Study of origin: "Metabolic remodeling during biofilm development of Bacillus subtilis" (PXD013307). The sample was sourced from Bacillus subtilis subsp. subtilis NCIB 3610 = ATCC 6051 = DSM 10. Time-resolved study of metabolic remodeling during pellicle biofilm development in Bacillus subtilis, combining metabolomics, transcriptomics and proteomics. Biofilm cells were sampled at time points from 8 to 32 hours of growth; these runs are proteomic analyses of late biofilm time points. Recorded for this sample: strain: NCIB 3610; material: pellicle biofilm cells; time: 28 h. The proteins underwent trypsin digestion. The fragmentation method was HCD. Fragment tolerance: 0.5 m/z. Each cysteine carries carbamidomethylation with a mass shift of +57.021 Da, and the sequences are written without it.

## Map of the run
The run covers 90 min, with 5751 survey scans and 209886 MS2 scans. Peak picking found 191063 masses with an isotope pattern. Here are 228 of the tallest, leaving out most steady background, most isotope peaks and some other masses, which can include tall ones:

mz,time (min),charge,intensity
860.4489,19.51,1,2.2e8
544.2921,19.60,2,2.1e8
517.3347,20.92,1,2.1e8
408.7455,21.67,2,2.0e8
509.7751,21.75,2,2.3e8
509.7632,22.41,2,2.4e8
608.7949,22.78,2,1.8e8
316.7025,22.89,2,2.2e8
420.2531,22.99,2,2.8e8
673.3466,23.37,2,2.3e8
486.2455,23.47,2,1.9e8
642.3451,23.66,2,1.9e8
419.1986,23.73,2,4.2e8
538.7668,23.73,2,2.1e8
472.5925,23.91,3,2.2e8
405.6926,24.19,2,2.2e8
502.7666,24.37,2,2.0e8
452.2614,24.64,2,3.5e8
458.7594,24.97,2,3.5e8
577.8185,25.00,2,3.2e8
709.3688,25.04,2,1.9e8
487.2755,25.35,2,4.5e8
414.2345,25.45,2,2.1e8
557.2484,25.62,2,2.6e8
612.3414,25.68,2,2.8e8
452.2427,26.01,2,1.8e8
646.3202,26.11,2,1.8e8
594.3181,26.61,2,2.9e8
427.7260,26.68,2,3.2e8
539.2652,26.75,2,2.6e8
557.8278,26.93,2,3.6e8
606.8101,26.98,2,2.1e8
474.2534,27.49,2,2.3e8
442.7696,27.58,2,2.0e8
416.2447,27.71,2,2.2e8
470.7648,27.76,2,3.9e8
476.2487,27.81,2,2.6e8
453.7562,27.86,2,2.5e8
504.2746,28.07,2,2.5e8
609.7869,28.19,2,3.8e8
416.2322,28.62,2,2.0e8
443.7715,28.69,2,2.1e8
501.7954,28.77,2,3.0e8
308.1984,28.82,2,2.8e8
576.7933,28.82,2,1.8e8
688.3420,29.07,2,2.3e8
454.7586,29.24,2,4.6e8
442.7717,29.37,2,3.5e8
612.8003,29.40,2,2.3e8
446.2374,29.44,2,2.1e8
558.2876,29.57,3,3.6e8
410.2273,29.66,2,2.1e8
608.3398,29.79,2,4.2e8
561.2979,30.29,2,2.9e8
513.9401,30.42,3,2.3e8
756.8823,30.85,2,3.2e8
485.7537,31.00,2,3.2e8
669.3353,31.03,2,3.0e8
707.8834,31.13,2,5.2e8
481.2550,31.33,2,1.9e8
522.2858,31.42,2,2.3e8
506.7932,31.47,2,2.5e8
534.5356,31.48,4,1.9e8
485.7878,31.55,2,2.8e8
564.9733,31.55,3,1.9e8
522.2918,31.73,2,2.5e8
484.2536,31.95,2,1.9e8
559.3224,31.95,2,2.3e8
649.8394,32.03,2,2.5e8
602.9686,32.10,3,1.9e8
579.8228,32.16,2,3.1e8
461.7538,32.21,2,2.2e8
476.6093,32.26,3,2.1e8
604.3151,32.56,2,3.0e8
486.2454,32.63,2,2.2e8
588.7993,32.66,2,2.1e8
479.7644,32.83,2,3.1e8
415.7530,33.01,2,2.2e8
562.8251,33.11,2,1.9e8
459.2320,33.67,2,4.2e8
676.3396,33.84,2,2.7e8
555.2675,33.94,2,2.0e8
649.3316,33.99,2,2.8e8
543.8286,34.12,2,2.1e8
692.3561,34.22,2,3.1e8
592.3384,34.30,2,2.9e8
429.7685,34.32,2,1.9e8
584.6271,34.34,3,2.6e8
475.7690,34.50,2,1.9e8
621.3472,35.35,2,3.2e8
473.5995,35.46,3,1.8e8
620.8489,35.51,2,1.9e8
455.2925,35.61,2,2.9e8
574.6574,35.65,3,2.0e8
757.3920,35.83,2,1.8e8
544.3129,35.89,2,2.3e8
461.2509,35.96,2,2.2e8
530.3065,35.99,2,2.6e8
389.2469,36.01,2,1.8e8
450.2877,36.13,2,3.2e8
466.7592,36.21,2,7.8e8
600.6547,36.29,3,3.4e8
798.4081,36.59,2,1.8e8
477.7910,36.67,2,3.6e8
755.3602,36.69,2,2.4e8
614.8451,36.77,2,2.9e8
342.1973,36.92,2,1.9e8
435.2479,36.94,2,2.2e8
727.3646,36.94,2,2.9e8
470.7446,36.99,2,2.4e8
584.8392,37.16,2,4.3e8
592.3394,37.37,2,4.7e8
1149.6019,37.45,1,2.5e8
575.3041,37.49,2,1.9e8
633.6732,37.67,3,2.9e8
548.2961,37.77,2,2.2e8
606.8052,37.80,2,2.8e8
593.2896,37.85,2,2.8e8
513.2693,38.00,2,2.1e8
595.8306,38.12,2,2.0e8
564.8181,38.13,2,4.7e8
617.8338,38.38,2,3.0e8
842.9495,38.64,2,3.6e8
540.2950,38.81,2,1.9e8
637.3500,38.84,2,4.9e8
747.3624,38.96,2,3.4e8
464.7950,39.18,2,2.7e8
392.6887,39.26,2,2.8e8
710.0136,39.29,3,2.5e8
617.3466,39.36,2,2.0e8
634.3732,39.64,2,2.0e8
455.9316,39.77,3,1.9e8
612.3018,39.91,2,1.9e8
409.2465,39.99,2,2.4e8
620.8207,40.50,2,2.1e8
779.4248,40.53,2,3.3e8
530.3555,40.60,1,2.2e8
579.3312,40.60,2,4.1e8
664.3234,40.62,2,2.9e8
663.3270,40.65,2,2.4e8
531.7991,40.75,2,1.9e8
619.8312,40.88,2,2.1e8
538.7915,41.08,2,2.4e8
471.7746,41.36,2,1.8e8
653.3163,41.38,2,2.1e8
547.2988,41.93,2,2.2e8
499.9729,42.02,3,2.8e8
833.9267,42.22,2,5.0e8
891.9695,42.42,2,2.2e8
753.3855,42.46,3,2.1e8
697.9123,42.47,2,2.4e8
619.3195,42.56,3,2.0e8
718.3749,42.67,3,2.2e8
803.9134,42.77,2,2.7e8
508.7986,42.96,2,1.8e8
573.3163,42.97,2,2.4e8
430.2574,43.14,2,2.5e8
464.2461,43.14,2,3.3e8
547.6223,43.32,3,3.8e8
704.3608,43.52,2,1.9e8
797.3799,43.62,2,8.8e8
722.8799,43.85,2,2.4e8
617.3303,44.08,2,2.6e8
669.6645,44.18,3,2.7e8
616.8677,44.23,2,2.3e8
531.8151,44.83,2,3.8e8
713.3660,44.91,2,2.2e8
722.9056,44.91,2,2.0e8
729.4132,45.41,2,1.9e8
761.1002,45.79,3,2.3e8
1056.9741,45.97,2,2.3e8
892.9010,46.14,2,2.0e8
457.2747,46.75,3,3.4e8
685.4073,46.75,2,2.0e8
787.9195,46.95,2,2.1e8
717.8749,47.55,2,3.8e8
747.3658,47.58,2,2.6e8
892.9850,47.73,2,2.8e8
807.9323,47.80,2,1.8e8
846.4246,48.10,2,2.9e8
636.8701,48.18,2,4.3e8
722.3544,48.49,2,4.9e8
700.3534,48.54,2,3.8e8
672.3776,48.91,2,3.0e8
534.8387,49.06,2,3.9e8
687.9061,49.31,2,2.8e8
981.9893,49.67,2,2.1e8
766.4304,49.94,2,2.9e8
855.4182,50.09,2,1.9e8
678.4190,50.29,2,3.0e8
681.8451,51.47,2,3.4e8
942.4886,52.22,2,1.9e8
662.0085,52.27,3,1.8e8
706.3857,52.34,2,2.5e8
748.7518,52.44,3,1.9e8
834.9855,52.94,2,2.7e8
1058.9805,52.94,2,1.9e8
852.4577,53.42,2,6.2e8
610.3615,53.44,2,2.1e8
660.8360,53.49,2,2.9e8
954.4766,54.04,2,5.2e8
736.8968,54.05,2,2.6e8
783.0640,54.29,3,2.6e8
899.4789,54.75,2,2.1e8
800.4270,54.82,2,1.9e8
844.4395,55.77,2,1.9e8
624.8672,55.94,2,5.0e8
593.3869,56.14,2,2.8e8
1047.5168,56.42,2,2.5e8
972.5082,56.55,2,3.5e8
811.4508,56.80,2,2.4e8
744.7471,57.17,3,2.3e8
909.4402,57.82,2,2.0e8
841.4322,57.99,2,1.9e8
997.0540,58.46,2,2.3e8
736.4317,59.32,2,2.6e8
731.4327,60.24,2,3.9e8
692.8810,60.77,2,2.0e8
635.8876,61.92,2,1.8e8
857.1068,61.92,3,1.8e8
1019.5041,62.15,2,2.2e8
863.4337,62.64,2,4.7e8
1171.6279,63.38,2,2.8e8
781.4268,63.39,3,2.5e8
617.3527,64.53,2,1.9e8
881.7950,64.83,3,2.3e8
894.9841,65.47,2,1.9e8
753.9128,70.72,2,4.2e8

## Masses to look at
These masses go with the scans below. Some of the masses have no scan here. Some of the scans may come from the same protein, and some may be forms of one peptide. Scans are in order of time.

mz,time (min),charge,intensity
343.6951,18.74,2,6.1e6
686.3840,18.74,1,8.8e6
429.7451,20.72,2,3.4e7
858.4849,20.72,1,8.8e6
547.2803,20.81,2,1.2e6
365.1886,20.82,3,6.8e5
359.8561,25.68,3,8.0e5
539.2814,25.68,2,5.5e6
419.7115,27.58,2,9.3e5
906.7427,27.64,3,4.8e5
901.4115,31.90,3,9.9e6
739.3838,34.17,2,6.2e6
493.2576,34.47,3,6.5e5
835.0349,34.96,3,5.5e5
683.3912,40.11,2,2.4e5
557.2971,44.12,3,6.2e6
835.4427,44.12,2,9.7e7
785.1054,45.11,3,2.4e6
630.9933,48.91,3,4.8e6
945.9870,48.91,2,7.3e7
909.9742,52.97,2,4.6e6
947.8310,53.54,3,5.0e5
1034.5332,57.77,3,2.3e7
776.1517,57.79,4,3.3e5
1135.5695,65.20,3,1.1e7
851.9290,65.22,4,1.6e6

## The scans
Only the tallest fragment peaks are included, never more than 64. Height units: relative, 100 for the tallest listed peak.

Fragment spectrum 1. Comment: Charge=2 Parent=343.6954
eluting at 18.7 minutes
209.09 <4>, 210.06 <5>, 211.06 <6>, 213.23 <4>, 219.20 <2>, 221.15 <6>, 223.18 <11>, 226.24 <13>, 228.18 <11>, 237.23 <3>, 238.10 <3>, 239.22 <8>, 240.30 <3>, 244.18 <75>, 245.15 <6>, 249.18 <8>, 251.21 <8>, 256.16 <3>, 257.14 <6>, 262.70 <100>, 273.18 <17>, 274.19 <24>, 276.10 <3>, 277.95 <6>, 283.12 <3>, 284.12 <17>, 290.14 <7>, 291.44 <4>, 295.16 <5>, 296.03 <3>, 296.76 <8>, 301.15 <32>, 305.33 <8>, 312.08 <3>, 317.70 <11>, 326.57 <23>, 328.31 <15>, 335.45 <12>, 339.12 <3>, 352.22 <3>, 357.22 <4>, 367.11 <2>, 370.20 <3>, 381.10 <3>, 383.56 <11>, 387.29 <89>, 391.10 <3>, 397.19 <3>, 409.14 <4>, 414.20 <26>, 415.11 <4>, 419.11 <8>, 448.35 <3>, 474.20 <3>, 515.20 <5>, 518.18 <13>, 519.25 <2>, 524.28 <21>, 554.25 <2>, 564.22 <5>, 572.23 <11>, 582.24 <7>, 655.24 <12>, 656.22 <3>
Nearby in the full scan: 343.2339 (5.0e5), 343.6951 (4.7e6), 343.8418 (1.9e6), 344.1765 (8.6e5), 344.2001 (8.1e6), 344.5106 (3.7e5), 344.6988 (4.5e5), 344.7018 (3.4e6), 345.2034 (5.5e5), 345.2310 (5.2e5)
Ion assignments:
244.18 y2
414.20 y4
273.18 b3
226.24 y2-18
572.23 y6
515.20 y5
357.22 y3
415.11 y4 iso1
256.16 b3-17
312.08 b4-18
What it could be:
1. NGTGLPK [almost certain]
Protein: Threonine synthase (thrC, P04990)

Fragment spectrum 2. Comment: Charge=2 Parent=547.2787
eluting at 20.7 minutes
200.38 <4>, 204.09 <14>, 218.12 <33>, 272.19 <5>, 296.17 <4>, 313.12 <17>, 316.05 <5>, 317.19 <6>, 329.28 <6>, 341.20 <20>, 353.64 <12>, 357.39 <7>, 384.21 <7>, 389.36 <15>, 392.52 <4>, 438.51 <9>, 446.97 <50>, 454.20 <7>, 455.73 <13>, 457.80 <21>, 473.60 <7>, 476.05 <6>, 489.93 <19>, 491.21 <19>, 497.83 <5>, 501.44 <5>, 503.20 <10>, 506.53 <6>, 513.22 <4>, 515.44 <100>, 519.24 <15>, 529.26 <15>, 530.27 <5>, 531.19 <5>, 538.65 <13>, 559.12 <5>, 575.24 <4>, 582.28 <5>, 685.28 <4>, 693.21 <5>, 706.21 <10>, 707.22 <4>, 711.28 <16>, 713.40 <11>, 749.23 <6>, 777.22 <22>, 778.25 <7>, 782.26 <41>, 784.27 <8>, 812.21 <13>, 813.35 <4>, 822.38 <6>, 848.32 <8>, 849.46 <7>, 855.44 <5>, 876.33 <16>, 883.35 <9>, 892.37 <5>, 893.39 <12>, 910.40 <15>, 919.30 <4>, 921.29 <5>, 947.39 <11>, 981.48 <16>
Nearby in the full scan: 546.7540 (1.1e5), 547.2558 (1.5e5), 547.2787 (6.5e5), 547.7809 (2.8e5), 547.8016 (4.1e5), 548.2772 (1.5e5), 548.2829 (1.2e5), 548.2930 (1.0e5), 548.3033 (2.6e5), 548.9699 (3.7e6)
Ion assignments:
218.12 y2
777.22 b7
489.93 y9^2
876.33 b8
389.36 b7^2
519.24 y5
353.64 b6^2
947.39 b9
706.21 b6
848.32 a8
778.25 b7 iso1
822.38 y8
476.05 b4
317.19 y3
272.19 b2
575.24 b5
707.22 b6 iso1
What it could be:
1. DRGM(+15.99)VMAVAK [almost certain]
Protein: Threonine synthase (thrC, P04990)

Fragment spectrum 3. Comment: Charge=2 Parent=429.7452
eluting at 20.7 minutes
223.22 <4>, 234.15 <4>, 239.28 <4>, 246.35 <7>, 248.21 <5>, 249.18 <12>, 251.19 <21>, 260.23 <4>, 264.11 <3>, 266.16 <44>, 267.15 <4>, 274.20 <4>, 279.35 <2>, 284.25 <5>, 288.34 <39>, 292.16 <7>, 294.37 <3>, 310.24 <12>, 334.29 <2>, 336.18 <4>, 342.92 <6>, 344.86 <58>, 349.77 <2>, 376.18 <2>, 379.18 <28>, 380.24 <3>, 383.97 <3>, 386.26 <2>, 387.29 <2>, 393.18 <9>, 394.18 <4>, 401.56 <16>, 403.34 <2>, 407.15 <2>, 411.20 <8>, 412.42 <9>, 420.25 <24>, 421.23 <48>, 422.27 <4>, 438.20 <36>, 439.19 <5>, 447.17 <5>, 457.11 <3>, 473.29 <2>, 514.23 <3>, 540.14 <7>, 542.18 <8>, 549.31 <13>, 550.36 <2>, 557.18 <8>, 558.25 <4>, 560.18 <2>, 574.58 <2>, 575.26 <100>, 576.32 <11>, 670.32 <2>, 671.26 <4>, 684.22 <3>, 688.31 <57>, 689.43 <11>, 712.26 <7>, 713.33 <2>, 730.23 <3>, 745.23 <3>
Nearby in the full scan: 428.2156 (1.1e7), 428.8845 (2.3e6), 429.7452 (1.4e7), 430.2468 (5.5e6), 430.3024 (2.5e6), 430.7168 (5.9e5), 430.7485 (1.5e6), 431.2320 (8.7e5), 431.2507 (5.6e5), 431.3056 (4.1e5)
Ion assignments:
575.26 y4
344.86 y5^2
688.31 y5
266.16 b3-18
288.34 y4^2
438.20 y3
420.25 y3-18
549.31 b5
310.24 y2
576.32 y4 iso1
689.43 y5 iso1
292.16 y2-18
712.26 b6
439.19 y3 iso1
284.25 b3
550.36 b5 iso1
713.33 b6 iso1
What it could be:
1. GLIHQYK [almost certain]
Protein: Threonine synthase (thrC, P04990)

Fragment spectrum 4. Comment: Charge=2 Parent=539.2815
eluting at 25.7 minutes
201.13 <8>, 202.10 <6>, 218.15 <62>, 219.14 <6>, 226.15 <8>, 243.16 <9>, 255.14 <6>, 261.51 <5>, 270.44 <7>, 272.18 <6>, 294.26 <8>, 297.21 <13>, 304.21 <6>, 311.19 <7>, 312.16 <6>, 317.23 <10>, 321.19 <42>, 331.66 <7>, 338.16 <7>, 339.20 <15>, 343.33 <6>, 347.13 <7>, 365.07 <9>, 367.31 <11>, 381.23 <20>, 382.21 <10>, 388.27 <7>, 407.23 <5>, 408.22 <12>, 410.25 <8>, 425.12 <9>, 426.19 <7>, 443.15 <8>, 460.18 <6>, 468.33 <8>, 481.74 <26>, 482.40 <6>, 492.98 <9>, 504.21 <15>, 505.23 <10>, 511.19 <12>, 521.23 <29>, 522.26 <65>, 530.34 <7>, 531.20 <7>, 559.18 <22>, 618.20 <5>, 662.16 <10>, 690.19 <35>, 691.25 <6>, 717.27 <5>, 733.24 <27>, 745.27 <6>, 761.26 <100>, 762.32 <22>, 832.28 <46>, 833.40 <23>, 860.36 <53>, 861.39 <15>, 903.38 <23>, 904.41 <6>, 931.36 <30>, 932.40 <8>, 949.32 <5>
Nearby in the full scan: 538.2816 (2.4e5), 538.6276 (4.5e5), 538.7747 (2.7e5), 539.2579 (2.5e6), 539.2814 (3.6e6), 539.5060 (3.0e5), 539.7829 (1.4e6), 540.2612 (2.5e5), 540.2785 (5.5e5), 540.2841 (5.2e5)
Compared with scan 2, the neutral mass is about 15.99 Da lighter. Shared peaks include that scan's b2, y2 and y3. Shifted by that mass, divided by the ion's charge: that scan's b4 to 460.18, b5 to 559.18, b6 to 690.19, b7 to 761.26, b7^2 to 381.23.
Ion assignments:
761.26 b7
218.15 y2
860.36 b8
690.19 b6
931.36 b9
733.24 a7
481.74 y9^2
903.38 a9
762.32 b7 iso1
559.18 b5
381.23 b7^2
861.39 b8 iso1
317.23 y3
932.40 b9 iso1
443.15 b4-17
201.13 y2-17
530.34 p-18^2
388.27 y4
311.19 b3-18
272.18 b2
255.14 b2-17
691.25 b6 iso1
460.18 b4
618.20 y6
What it could be:
1. DRGMVMAVAK [almost certain]
Protein: Threonine synthase (thrC, P04990)

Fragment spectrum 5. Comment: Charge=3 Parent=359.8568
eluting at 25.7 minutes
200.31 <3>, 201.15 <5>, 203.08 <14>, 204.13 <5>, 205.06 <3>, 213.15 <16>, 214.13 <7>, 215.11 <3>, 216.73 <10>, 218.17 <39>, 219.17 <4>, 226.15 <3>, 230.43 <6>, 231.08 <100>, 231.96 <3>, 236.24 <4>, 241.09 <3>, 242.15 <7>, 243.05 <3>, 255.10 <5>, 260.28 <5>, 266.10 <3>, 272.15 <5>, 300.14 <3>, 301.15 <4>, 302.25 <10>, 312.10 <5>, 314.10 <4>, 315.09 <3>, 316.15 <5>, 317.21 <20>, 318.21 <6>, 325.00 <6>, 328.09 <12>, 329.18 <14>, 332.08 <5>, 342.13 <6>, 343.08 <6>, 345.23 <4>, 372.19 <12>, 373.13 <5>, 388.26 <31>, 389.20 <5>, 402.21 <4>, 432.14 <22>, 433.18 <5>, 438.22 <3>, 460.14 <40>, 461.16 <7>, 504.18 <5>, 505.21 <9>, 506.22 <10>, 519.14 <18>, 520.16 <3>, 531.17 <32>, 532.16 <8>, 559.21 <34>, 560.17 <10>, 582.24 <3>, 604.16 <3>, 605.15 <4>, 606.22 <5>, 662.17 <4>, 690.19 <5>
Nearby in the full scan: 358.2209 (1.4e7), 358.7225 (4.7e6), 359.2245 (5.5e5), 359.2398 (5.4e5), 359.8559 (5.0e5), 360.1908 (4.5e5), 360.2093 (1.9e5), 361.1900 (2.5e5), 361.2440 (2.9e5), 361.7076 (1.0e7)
The same neutral mass as scan 4, in a different charge state and at about the same time. Recurring here: scan 4's b2, b4, b5, y2, y3 and y4.
Ion assignments:
231.08 b4^2
460.14 b4
218.17 y2
559.21 b5
388.26 y4
432.14 a4
317.21 y3
519.14 y5
329.18 b3
372.19 b7-18^2
560.17 b5 iso1
461.16 b4 iso1
272.15 b2
312.10 b3-17
389.20 y4 iso1
255.10 b2-17
520.16 y5 iso1
What it could be:
1. DRGMVMAVAK [almost certain]
Protein: Threonine synthase (thrC, P04990)

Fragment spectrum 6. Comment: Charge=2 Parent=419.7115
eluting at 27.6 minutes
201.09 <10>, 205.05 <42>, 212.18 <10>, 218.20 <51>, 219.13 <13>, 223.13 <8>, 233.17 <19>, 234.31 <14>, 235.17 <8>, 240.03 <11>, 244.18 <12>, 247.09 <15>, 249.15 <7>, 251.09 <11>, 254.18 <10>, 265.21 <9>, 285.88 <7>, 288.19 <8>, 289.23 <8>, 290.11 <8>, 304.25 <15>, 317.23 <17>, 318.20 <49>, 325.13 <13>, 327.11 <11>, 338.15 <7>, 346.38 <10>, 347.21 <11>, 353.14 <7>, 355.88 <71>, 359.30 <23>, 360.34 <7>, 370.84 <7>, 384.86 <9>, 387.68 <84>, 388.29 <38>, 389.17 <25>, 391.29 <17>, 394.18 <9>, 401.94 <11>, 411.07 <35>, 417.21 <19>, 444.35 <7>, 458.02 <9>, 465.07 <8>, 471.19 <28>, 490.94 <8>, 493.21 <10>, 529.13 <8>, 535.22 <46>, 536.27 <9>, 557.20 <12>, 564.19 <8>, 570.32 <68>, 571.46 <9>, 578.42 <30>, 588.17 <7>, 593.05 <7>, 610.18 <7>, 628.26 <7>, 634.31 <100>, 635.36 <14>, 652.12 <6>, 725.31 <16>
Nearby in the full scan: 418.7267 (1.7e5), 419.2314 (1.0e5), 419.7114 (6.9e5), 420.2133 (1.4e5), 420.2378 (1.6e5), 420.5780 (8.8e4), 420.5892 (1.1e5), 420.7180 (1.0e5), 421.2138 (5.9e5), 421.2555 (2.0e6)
Relative to scan 4, this peptide measures about 239.14 Da lighter. Shared peaks include scan 4's y2, y3 and y4.
Ion assignments:
634.31 y6
218.20 y2
535.22 y5
205.05 b2
388.29 y4
411.07 p-18^2
317.23 y3
391.29 y7^2
304.25 b3
635.36 y6 iso1
201.09 y2-17
536.27 y5 iso1
What it could be:
1. GM(+15.99)VM(+15.99)AVAK [almost certain]
Protein: Threonine synthase (thrC, P04990)

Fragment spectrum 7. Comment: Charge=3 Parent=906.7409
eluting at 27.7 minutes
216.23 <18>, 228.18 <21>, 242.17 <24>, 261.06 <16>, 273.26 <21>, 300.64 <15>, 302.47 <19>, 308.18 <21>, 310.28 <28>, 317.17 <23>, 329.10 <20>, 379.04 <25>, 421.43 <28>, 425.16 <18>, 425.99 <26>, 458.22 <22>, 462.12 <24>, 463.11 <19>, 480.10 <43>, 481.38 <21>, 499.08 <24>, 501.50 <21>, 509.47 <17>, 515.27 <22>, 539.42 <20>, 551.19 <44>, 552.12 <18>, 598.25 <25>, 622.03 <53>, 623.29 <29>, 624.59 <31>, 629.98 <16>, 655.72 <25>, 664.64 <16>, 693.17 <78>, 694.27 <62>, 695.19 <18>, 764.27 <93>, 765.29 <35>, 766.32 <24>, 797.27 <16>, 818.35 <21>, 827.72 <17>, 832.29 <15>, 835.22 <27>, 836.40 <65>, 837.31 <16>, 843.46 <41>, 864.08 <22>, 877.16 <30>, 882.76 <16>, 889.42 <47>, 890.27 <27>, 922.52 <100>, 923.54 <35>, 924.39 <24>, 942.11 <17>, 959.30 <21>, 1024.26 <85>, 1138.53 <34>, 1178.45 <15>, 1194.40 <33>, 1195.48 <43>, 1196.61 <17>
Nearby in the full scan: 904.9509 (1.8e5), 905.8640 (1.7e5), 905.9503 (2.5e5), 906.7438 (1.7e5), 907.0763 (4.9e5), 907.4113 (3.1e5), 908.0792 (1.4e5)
Ion assignments:
764.27 y8
693.17 y7
622.03 y6
551.19 y5
1195.48 y24^2
480.10 y4
765.29 y8 iso1
1194.40 y13
835.22 y9
317.17 y3
458.22 b4
329.10 b3
552.12 y5 iso1
942.11 b18^2
What it could be:
1. AKEEGNDTIM(+15.99)CASTGNTSAAAAAYAAR [highly likely]
Protein: Threonine synthase (thrC, P04990)

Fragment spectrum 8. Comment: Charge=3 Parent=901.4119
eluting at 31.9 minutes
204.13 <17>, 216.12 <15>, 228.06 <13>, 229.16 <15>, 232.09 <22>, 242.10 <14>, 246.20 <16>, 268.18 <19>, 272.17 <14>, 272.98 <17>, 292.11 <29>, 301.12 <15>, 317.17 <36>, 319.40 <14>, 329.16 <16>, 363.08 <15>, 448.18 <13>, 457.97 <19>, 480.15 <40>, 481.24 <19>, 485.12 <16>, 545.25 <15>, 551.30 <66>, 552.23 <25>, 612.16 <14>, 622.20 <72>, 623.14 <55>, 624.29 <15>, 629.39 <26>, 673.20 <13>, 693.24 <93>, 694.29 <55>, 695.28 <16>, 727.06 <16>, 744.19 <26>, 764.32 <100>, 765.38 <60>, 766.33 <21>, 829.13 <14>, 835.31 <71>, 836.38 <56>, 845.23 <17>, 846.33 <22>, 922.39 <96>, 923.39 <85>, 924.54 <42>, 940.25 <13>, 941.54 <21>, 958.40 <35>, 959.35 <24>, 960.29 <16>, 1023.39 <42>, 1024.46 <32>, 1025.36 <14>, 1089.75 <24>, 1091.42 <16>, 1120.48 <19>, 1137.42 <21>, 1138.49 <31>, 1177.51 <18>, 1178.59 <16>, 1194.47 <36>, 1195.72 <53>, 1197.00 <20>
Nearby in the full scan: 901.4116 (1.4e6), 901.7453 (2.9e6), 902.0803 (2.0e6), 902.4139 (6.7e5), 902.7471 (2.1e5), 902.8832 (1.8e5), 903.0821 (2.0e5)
Compared with scan 7, this peptide measures about 15.99 Da lighter. The peaks in common include scan 7's y3, y4, y5, y6, y7, y8, y9 and y13.
Ion assignments:
764.32 y8
922.39 y10
693.24 y7
622.20 y6
835.31 y9
551.30 y5
765.38 y8 iso1
694.29 y7 iso1
1023.39 y11
480.15 y4
1194.47 y13
317.17 y3
958.40 b9
1024.46 y11 iso1
744.19 b7
552.23 y5 iso1
959.35 b9 iso1
1137.42 y12
1120.48 y12-17
1177.51 y13-17
845.23 b8
329.16 b3
1178.59 y13-17 iso1
246.20 y2
545.25 b10^2
301.12 a3
612.16 b6-17
228.06 y2-18
940.25 b9-18
What it could be:
1. AKEEGNDTIMCASTGNTSAAAAAYAAR [almost certain]
Protein: Threonine synthase (thrC, P04990)

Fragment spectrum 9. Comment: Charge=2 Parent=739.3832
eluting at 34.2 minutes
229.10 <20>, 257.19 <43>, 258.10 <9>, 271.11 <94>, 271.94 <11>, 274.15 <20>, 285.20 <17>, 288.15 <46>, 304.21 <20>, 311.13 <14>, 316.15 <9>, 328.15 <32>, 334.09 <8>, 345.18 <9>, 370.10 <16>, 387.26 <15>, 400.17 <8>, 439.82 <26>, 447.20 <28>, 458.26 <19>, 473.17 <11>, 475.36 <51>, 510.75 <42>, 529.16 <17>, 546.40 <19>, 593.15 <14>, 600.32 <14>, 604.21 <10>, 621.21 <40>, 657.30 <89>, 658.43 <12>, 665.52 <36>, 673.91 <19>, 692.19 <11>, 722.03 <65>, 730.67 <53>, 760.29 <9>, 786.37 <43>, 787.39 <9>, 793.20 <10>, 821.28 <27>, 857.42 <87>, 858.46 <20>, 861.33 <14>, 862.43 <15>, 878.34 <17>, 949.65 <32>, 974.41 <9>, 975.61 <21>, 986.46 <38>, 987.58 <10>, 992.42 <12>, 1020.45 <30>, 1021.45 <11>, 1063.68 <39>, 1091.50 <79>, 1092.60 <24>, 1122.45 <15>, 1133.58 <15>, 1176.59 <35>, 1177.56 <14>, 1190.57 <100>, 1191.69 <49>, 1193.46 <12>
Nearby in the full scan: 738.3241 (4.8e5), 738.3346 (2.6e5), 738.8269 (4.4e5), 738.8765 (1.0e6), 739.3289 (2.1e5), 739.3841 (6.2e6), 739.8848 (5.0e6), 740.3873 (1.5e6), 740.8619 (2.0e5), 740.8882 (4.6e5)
Ion assignments:
1190.57 y12
271.11 b2-17
657.30 y7
857.42 y9
1091.50 b11
730.67 p-18^2
475.36 b9^2
1191.69 y12 iso1
288.15 b2
786.37 y8
510.75 b10^2
621.21 b5
986.46 y10
328.15 b3-17
1020.45 b10
821.28 b7
439.82 b8^2
1092.60 b11 iso1
274.15 y2
858.46 y9 iso1
673.91 y13^2
458.26 y4
529.16 y5
878.34 b8
387.26 y3
1133.58 y11
593.15 a5
600.32 y6
861.33 b8-17
658.43 y7 iso1
992.42 a10
1021.45 b10 iso1
692.19 b6
987.58 y10 iso1
604.21 b5-17
345.18 b3
787.39 y8 iso1
What it could be:
1. MRGFEAEGAAAIVR [almost certain]
Protein: Threonine synthase (thrC, P04990)

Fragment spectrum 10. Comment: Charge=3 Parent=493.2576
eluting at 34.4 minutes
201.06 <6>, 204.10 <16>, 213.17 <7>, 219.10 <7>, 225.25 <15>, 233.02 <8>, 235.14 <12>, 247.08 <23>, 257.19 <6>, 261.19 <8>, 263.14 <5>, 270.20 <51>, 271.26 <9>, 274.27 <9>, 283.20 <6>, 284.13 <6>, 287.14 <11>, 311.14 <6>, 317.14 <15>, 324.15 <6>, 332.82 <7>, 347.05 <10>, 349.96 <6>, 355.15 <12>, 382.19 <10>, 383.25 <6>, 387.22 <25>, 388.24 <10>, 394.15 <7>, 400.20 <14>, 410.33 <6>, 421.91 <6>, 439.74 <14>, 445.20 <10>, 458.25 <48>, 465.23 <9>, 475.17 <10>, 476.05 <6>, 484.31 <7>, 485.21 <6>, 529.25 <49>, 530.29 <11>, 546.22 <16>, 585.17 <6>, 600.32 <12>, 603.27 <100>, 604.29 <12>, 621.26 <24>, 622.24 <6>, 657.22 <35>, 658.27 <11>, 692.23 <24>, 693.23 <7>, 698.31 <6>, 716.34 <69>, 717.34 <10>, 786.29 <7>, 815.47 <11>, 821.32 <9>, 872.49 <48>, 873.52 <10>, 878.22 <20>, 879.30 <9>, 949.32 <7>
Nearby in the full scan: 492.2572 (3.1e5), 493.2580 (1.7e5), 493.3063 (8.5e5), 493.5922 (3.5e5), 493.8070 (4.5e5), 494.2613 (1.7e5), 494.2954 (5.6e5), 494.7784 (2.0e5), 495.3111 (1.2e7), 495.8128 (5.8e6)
The same neutral mass as scan 9, at another charge and at about the same time. The peaks in common include scan 9's b8, b8^2, y3, y4, y5, y6, y7 and y8.
Ion assignments:
603.27 b12^2
529.25 y5
458.25 y4
657.22 y7
387.22 y3
692.23 b6
621.26 b5
247.08 b4^2
878.22 b8
546.22 b11^2
317.14 a3
439.74 b8^2
600.32 y6
530.29 y5 iso1
658.27 y7 iso1
475.17 b9^2 or b4-17
347.05 b6^2
821.32 b7
879.30 b8 iso1
693.23 b6 iso1
394.15 y8^2
786.29 y8
949.32 b9
622.24 b5 iso1
311.14 b5^2
257.19 y2-17
What it could be:
1. MRGFEAEGAAAIVR [almost certain]
Protein: Threonine synthase (thrC, P04990)

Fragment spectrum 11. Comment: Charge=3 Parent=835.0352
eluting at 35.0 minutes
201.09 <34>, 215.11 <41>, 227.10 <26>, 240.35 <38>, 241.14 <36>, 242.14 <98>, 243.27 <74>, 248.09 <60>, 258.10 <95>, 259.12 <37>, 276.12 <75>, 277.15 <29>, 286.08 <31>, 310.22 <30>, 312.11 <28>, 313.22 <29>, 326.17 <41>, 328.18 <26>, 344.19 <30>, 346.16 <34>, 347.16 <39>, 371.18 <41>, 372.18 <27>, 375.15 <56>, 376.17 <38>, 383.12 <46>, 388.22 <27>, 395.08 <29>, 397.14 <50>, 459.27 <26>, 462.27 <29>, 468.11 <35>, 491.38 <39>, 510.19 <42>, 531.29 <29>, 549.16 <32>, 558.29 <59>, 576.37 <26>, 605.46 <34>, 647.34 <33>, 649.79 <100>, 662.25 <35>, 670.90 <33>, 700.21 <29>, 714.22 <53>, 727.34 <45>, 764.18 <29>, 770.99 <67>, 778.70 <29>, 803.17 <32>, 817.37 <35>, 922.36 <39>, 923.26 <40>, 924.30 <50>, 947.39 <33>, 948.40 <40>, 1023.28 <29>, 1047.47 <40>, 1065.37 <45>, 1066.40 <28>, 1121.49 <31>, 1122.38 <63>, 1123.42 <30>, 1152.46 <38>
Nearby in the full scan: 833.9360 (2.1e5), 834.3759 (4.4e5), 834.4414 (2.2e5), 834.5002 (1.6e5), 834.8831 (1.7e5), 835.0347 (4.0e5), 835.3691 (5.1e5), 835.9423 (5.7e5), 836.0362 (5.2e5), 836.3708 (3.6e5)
Relative to scan 8, this peptide measures about 199.13 Da lighter. Recurring here: that scan's y8, y10 and y11.
Ion assignments:
727.34 y16^2
922.36 y10
1121.49 b10
1023.28 y11
764.18 y8
312.11 y6^2
What it could be:
1. EEGNDTIMCASTGNTSAAAAAYAAR [highly likely]
Protein: Threonine synthase (thrC, P04990)

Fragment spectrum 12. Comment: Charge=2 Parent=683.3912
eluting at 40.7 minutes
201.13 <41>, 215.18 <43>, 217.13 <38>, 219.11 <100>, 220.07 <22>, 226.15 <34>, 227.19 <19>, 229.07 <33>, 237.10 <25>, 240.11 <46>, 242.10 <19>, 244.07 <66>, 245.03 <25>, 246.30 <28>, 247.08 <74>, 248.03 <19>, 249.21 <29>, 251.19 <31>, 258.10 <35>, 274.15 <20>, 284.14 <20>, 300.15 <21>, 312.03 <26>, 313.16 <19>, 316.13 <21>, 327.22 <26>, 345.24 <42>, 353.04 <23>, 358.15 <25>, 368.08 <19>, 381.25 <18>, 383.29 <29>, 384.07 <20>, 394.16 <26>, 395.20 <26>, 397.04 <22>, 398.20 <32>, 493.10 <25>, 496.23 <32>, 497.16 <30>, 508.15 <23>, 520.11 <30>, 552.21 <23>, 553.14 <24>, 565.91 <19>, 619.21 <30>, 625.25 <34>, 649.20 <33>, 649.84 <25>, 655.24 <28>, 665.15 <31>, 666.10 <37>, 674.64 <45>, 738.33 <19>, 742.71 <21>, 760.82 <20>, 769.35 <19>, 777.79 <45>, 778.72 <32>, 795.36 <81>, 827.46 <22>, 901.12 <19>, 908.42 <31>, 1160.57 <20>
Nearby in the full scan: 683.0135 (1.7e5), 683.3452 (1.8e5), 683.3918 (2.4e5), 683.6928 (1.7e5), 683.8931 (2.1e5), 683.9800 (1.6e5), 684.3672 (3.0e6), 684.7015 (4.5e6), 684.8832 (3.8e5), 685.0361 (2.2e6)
Ion assignments:
795.36 y7
674.64 p-18^2
201.13 b2
625.25 y5
398.20 y7^2
496.23 y4
908.42 y8
383.29 y3
312.03 b3-18
553.14 b5-18
738.33 y6
What it could be:
1. LSEQLGIELHVK [almost certain]
Protein: Threonine synthase (thrC, P04990)

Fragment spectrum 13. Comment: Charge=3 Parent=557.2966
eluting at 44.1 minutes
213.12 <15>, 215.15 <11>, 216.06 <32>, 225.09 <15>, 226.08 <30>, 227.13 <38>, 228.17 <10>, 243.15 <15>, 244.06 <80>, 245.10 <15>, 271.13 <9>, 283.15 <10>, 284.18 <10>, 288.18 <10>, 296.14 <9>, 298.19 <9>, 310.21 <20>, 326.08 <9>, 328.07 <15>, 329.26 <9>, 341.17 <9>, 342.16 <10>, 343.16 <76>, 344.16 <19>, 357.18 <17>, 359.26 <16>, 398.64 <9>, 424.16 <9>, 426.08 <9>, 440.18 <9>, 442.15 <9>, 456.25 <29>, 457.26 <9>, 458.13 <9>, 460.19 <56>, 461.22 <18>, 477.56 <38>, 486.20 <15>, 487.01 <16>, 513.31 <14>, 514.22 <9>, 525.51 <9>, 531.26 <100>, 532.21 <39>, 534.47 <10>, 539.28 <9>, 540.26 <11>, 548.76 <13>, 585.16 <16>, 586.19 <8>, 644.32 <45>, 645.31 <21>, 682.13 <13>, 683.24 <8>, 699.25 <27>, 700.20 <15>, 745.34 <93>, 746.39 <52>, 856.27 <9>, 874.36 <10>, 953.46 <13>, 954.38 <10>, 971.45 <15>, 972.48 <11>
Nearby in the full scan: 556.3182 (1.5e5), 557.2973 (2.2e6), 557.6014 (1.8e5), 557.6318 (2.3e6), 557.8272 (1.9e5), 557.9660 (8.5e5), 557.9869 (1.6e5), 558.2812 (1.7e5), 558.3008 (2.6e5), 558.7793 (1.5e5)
Ion assignments:
531.26 y5
745.34 y7
244.06 b2
343.16 b3
460.19 y4
746.39 y7 iso1
644.32 y6
532.21 y5 iso1
216.06 a2
456.25 b4
699.25 b6
645.31 y6 iso1
461.22 y4 iso1
359.26 y3
585.16 b5
700.20 b6 iso1
971.45 y9
486.20 y9^2
972.48 y9 iso1
874.36 y8
288.18 y2
342.16 y3-17
271.13 y2-17
398.64 b7^2
341.17 y3-18
326.08 b3-17
457.26 b4 iso1
What it could be:
1. NEVIENPETIATAIR [almost certain]
Protein: Threonine synthase (thrC, P04990)

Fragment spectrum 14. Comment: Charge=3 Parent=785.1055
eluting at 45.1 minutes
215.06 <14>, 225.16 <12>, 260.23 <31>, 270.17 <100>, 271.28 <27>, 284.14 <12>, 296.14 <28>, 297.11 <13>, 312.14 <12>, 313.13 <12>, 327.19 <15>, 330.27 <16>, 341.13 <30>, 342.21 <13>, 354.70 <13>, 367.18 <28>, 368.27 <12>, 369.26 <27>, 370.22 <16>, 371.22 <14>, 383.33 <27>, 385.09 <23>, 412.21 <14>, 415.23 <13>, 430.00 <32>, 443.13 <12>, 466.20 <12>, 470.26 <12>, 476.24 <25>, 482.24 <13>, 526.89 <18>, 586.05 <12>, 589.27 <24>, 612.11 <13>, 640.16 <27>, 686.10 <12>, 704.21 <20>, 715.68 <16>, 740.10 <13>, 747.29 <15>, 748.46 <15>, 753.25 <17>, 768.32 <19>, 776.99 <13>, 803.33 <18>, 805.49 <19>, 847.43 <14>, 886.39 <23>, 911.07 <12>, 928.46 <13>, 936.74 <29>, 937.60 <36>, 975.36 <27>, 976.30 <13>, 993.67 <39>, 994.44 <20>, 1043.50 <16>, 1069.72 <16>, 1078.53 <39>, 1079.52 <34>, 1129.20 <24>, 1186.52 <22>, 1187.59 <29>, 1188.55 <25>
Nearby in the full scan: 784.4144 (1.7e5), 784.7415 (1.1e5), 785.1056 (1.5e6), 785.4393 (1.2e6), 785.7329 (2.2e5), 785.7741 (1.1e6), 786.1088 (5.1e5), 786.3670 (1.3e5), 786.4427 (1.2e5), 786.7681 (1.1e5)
Ion assignments:
270.17 b3
1078.53 y21^2
260.23 y2
341.13 a4
936.74 y18^2
975.36 y9
369.26 b4
640.16 b7
476.24 y4
589.27 y5
886.39 y17^2
1186.52 y11
704.21 y6
803.33 y7
526.89 b11^2
715.68 y13^2
976.30 y9 iso1
482.24 b5
What it could be:
1. VVAVLTGNGLKDPNTAVDISEIK [almost certain]
Protein: Threonine synthase (thrC, P04990)

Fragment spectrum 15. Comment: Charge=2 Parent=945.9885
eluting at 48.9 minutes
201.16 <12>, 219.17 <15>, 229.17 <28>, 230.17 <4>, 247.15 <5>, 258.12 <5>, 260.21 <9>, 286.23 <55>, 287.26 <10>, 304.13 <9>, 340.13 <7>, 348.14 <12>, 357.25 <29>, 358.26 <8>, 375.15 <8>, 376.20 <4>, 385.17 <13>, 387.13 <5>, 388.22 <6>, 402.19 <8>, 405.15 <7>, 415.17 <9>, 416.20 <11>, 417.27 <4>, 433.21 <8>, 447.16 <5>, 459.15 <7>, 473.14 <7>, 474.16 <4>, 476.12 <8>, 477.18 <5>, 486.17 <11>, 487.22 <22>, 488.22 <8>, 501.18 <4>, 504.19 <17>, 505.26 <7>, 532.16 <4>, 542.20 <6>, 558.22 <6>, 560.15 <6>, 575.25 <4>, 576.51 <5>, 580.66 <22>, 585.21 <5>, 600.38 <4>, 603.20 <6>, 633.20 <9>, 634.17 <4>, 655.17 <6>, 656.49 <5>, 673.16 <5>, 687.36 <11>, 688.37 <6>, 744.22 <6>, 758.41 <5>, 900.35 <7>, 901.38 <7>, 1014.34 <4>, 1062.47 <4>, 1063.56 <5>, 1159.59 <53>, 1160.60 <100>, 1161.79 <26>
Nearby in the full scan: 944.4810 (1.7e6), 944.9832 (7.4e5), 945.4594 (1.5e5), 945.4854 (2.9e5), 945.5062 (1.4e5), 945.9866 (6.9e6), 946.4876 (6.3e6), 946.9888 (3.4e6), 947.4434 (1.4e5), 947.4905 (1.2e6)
Ion assignments:
286.23 b3
1159.59 y12
357.25 a4
229.17 b2
580.66 y12^2
487.22 y5
504.19 a5
385.17 b4
201.16 a2
416.20 y4
687.36 y7
260.21 y2
488.22 y5 iso1
688.37 y7 iso1
603.20 b6
758.41 y8
258.12 a3
585.21 b6-18
532.16 b5
600.38 y6
575.25 a6
1062.47 y11
417.27 y4 iso1
What it could be:
1. VEGVFAEPGSCASIAGVLK [almost certain]
Protein: Threonine synthase (thrC, P04990)

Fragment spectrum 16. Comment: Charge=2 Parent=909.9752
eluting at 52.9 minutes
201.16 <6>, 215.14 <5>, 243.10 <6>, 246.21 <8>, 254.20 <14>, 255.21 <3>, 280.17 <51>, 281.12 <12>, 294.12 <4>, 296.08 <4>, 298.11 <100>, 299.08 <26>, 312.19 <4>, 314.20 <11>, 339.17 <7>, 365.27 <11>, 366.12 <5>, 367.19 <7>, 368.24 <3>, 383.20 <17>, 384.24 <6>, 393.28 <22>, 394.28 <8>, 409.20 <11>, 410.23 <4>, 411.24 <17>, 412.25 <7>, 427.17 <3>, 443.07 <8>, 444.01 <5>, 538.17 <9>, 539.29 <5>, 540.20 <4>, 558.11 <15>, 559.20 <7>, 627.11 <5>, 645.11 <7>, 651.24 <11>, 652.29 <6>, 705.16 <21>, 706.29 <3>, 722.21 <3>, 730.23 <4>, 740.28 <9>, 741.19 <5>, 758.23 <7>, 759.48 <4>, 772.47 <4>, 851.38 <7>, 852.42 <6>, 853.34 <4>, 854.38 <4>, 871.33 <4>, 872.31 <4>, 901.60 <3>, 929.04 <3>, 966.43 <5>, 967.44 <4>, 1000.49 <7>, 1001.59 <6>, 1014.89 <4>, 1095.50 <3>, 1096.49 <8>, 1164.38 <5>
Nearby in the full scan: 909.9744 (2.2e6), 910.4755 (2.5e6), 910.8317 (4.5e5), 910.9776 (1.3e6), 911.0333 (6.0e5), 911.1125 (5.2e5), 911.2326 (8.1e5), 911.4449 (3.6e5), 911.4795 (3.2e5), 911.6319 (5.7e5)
Ion assignments:
298.11 b3
280.17 b3-18
393.28 b4-18
705.16 y12^2
411.24 b4
383.20 a4
651.24 y5
409.20 y3
538.17 y4
394.28 b4-18 iso1
246.21 y2
851.38 y7
652.29 y5 iso1
966.43 y8
410.23 y3 iso1
1095.50 y9
What it could be:
1. PVTLPTDEDSILEYVK [almost certain]
Protein: Threonine synthase (thrC, P04990)

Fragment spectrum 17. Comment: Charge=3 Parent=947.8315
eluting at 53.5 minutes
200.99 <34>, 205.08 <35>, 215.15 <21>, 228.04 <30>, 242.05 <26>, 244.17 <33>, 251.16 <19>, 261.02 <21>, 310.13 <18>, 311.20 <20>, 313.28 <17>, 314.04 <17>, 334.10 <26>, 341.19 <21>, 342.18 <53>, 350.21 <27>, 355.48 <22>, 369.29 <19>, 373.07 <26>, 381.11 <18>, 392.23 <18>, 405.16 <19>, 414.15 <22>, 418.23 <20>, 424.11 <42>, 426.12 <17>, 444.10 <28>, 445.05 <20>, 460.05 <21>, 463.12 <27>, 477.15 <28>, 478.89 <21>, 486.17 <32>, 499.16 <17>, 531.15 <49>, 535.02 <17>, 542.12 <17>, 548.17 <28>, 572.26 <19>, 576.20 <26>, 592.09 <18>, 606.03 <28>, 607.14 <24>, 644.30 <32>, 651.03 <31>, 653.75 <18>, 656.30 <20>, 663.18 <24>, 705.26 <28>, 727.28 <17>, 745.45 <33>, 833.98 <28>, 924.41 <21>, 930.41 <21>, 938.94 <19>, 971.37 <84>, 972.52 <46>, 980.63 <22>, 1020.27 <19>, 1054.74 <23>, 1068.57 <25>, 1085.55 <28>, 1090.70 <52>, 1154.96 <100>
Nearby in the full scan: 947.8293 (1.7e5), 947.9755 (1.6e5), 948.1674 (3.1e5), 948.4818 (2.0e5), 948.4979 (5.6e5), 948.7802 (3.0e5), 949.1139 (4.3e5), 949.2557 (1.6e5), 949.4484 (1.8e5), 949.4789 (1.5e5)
Compared with scan 13, the neutral mass is about 1171.60 Da heavier. The peaks in common include scan 13's y5, y6, y7, y9 and y9^2.
Ion assignments:
1154.96 y22^2
971.37 y9
342.18 y3-17
1090.70 y20^2
531.15 y5
972.52 y9 iso1
205.08 b2
745.45 y7
644.30 y6
486.17 y9^2
1085.55 y10
334.10 b3
1068.57 y10-17
341.19 y3-18
405.16 b4
What it could be:
1. GFEAEGAAAIVRNEVIENPETIATAIR [highly likely]
Protein: Threonine synthase (thrC, P04990)

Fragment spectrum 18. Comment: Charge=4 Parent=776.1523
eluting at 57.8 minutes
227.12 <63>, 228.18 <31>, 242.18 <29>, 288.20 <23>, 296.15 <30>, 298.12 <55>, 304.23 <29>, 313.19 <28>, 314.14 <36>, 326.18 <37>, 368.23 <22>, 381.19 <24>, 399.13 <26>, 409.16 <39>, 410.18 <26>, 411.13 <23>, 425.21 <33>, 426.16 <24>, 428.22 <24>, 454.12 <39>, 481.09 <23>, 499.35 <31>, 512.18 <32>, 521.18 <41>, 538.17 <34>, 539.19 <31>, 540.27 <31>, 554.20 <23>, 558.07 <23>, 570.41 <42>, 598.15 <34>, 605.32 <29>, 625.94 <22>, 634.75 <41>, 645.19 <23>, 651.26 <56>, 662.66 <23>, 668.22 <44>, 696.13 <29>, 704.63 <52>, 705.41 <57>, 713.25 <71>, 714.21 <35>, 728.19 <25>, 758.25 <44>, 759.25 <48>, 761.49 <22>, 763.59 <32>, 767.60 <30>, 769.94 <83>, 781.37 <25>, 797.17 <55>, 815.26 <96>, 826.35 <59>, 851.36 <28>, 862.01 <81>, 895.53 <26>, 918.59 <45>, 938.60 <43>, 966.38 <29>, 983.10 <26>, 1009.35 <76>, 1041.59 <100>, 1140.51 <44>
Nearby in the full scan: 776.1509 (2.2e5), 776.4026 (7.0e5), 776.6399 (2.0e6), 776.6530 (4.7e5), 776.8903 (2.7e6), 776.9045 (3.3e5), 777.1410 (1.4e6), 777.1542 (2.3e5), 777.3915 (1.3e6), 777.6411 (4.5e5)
Against scan 16, the neutral mass is about 1282.64 Da heavier. Shared peaks include that scan's y3, y4, y5, y7 and y8.
Ion assignments:
713.25 b7
826.35 b8
651.26 y5
797.17 y21^3
409.16 y3
714.21 b7 iso1
538.17 y4
598.15 b6
499.35 b5
966.38 y8
696.13 b7-17
851.36 y7
428.22 b4
481.09 b5-18
761.49 y13^2
What it could be:
1. DPNTAVDISEIKPVTLPTDEDSILEYVK [almost certain]
Protein: Threonine synthase (thrC, P04990)

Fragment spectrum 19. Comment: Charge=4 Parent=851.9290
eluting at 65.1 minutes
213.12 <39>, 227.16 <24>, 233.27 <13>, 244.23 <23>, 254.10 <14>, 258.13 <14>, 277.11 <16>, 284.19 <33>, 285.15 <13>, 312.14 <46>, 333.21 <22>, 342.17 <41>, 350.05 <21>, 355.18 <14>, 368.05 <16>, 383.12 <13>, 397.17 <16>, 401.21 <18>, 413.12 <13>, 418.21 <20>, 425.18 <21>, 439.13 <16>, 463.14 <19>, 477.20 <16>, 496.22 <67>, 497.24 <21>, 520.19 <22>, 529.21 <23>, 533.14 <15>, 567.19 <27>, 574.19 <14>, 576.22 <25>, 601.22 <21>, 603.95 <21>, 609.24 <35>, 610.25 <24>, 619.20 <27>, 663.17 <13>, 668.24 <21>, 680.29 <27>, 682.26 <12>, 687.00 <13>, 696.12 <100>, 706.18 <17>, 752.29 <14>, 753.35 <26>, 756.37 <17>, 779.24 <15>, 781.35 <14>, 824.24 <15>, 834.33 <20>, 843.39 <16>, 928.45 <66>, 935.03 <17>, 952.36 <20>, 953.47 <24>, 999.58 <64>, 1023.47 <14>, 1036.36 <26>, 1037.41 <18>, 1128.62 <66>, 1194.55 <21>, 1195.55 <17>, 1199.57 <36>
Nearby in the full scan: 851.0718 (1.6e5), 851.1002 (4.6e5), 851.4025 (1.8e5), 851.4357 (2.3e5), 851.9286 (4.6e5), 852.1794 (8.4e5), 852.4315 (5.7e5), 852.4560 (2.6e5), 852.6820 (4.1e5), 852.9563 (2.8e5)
Ion assignments:
696.12 y13^2
496.22 y3
1128.62 y22^2
284.19 y4^2
619.20 b6
567.19 y4
1036.36 b9
244.23 b3
520.19 b5
333.21 y2
1194.55 y11
668.24 y5
601.22 b6-18
497.24 y3 iso1
952.36 y8
1037.41 b9 iso1
1195.55 y11 iso1
779.24 b7
1023.47 y9
781.35 y6
What it could be:
1. TAAFEVCEQLGEAPDVLAIPVGNAGNITAYWK [almost certain]
Protein: Threonine synthase (thrC, P04990)

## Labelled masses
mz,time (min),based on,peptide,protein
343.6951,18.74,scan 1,NGTGLPK,thrC
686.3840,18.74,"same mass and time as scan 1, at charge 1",NGTGLPK,thrC
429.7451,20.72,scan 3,GLIHQYK,thrC
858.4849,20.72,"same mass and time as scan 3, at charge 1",GLIHQYK,thrC
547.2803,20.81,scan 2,DRGM(+15.99)VMAVAK,thrC
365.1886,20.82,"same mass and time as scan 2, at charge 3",DRGM(+15.99)VMAVAK,thrC
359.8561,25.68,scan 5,DRGMVMAVAK,thrC
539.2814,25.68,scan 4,DRGMVMAVAK,thrC
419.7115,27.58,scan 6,GM(+15.99)VM(+15.99)AVAK,thrC
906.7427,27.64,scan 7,AKEEGNDTIM(+15.99)CASTGNTSAAAAAYAAR,thrC
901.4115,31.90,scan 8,AKEEGNDTIMCASTGNTSAAAAAYAAR,thrC
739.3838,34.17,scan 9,MRGFEAEGAAAIVR,thrC
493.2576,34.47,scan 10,MRGFEAEGAAAIVR,thrC
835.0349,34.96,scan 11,EEGNDTIMCASTGNTSAAAAAYAAR,thrC
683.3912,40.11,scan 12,LSEQLGIELHVK,thrC
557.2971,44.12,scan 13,NEVIENPETIATAIR,thrC
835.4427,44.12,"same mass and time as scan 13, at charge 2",NEVIENPETIATAIR,thrC
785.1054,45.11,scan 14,VVAVLTGNGLKDPNTAVDISEIK,thrC
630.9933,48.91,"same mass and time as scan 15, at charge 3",VEGVFAEPGSCASIAGVLK,thrC
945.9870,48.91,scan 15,VEGVFAEPGSCASIAGVLK,thrC
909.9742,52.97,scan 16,PVTLPTDEDSILEYVK,thrC
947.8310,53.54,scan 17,GFEAEGAAAIVRNEVIENPETIATAIR,thrC
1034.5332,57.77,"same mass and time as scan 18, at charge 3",DPNTAVDISEIKPVTLPTDEDSILEYVK,thrC
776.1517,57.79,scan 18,DPNTAVDISEIKPVTLPTDEDSILEYVK,thrC
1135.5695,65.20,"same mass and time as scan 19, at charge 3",TAAFEVCEQLGEAPDVLAIPVGNAGNITAYWK,thrC
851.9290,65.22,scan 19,TAAFEVCEQLGEAPDVLAIPVGNAGNITAYWK,thrC

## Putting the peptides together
- Scans 1, 2, 3, 4, 5, 6, 7, 8, 9, 10, 11, 12, 13, 14, 15, 16, 17, 18 and 19: 15 peptides of Threonine synthase (thrC, P04990). These scans cover residues 4-10, 37-48, 60-96, 164-195, 204-239, 278-296 and 309-347 of its 352 residues.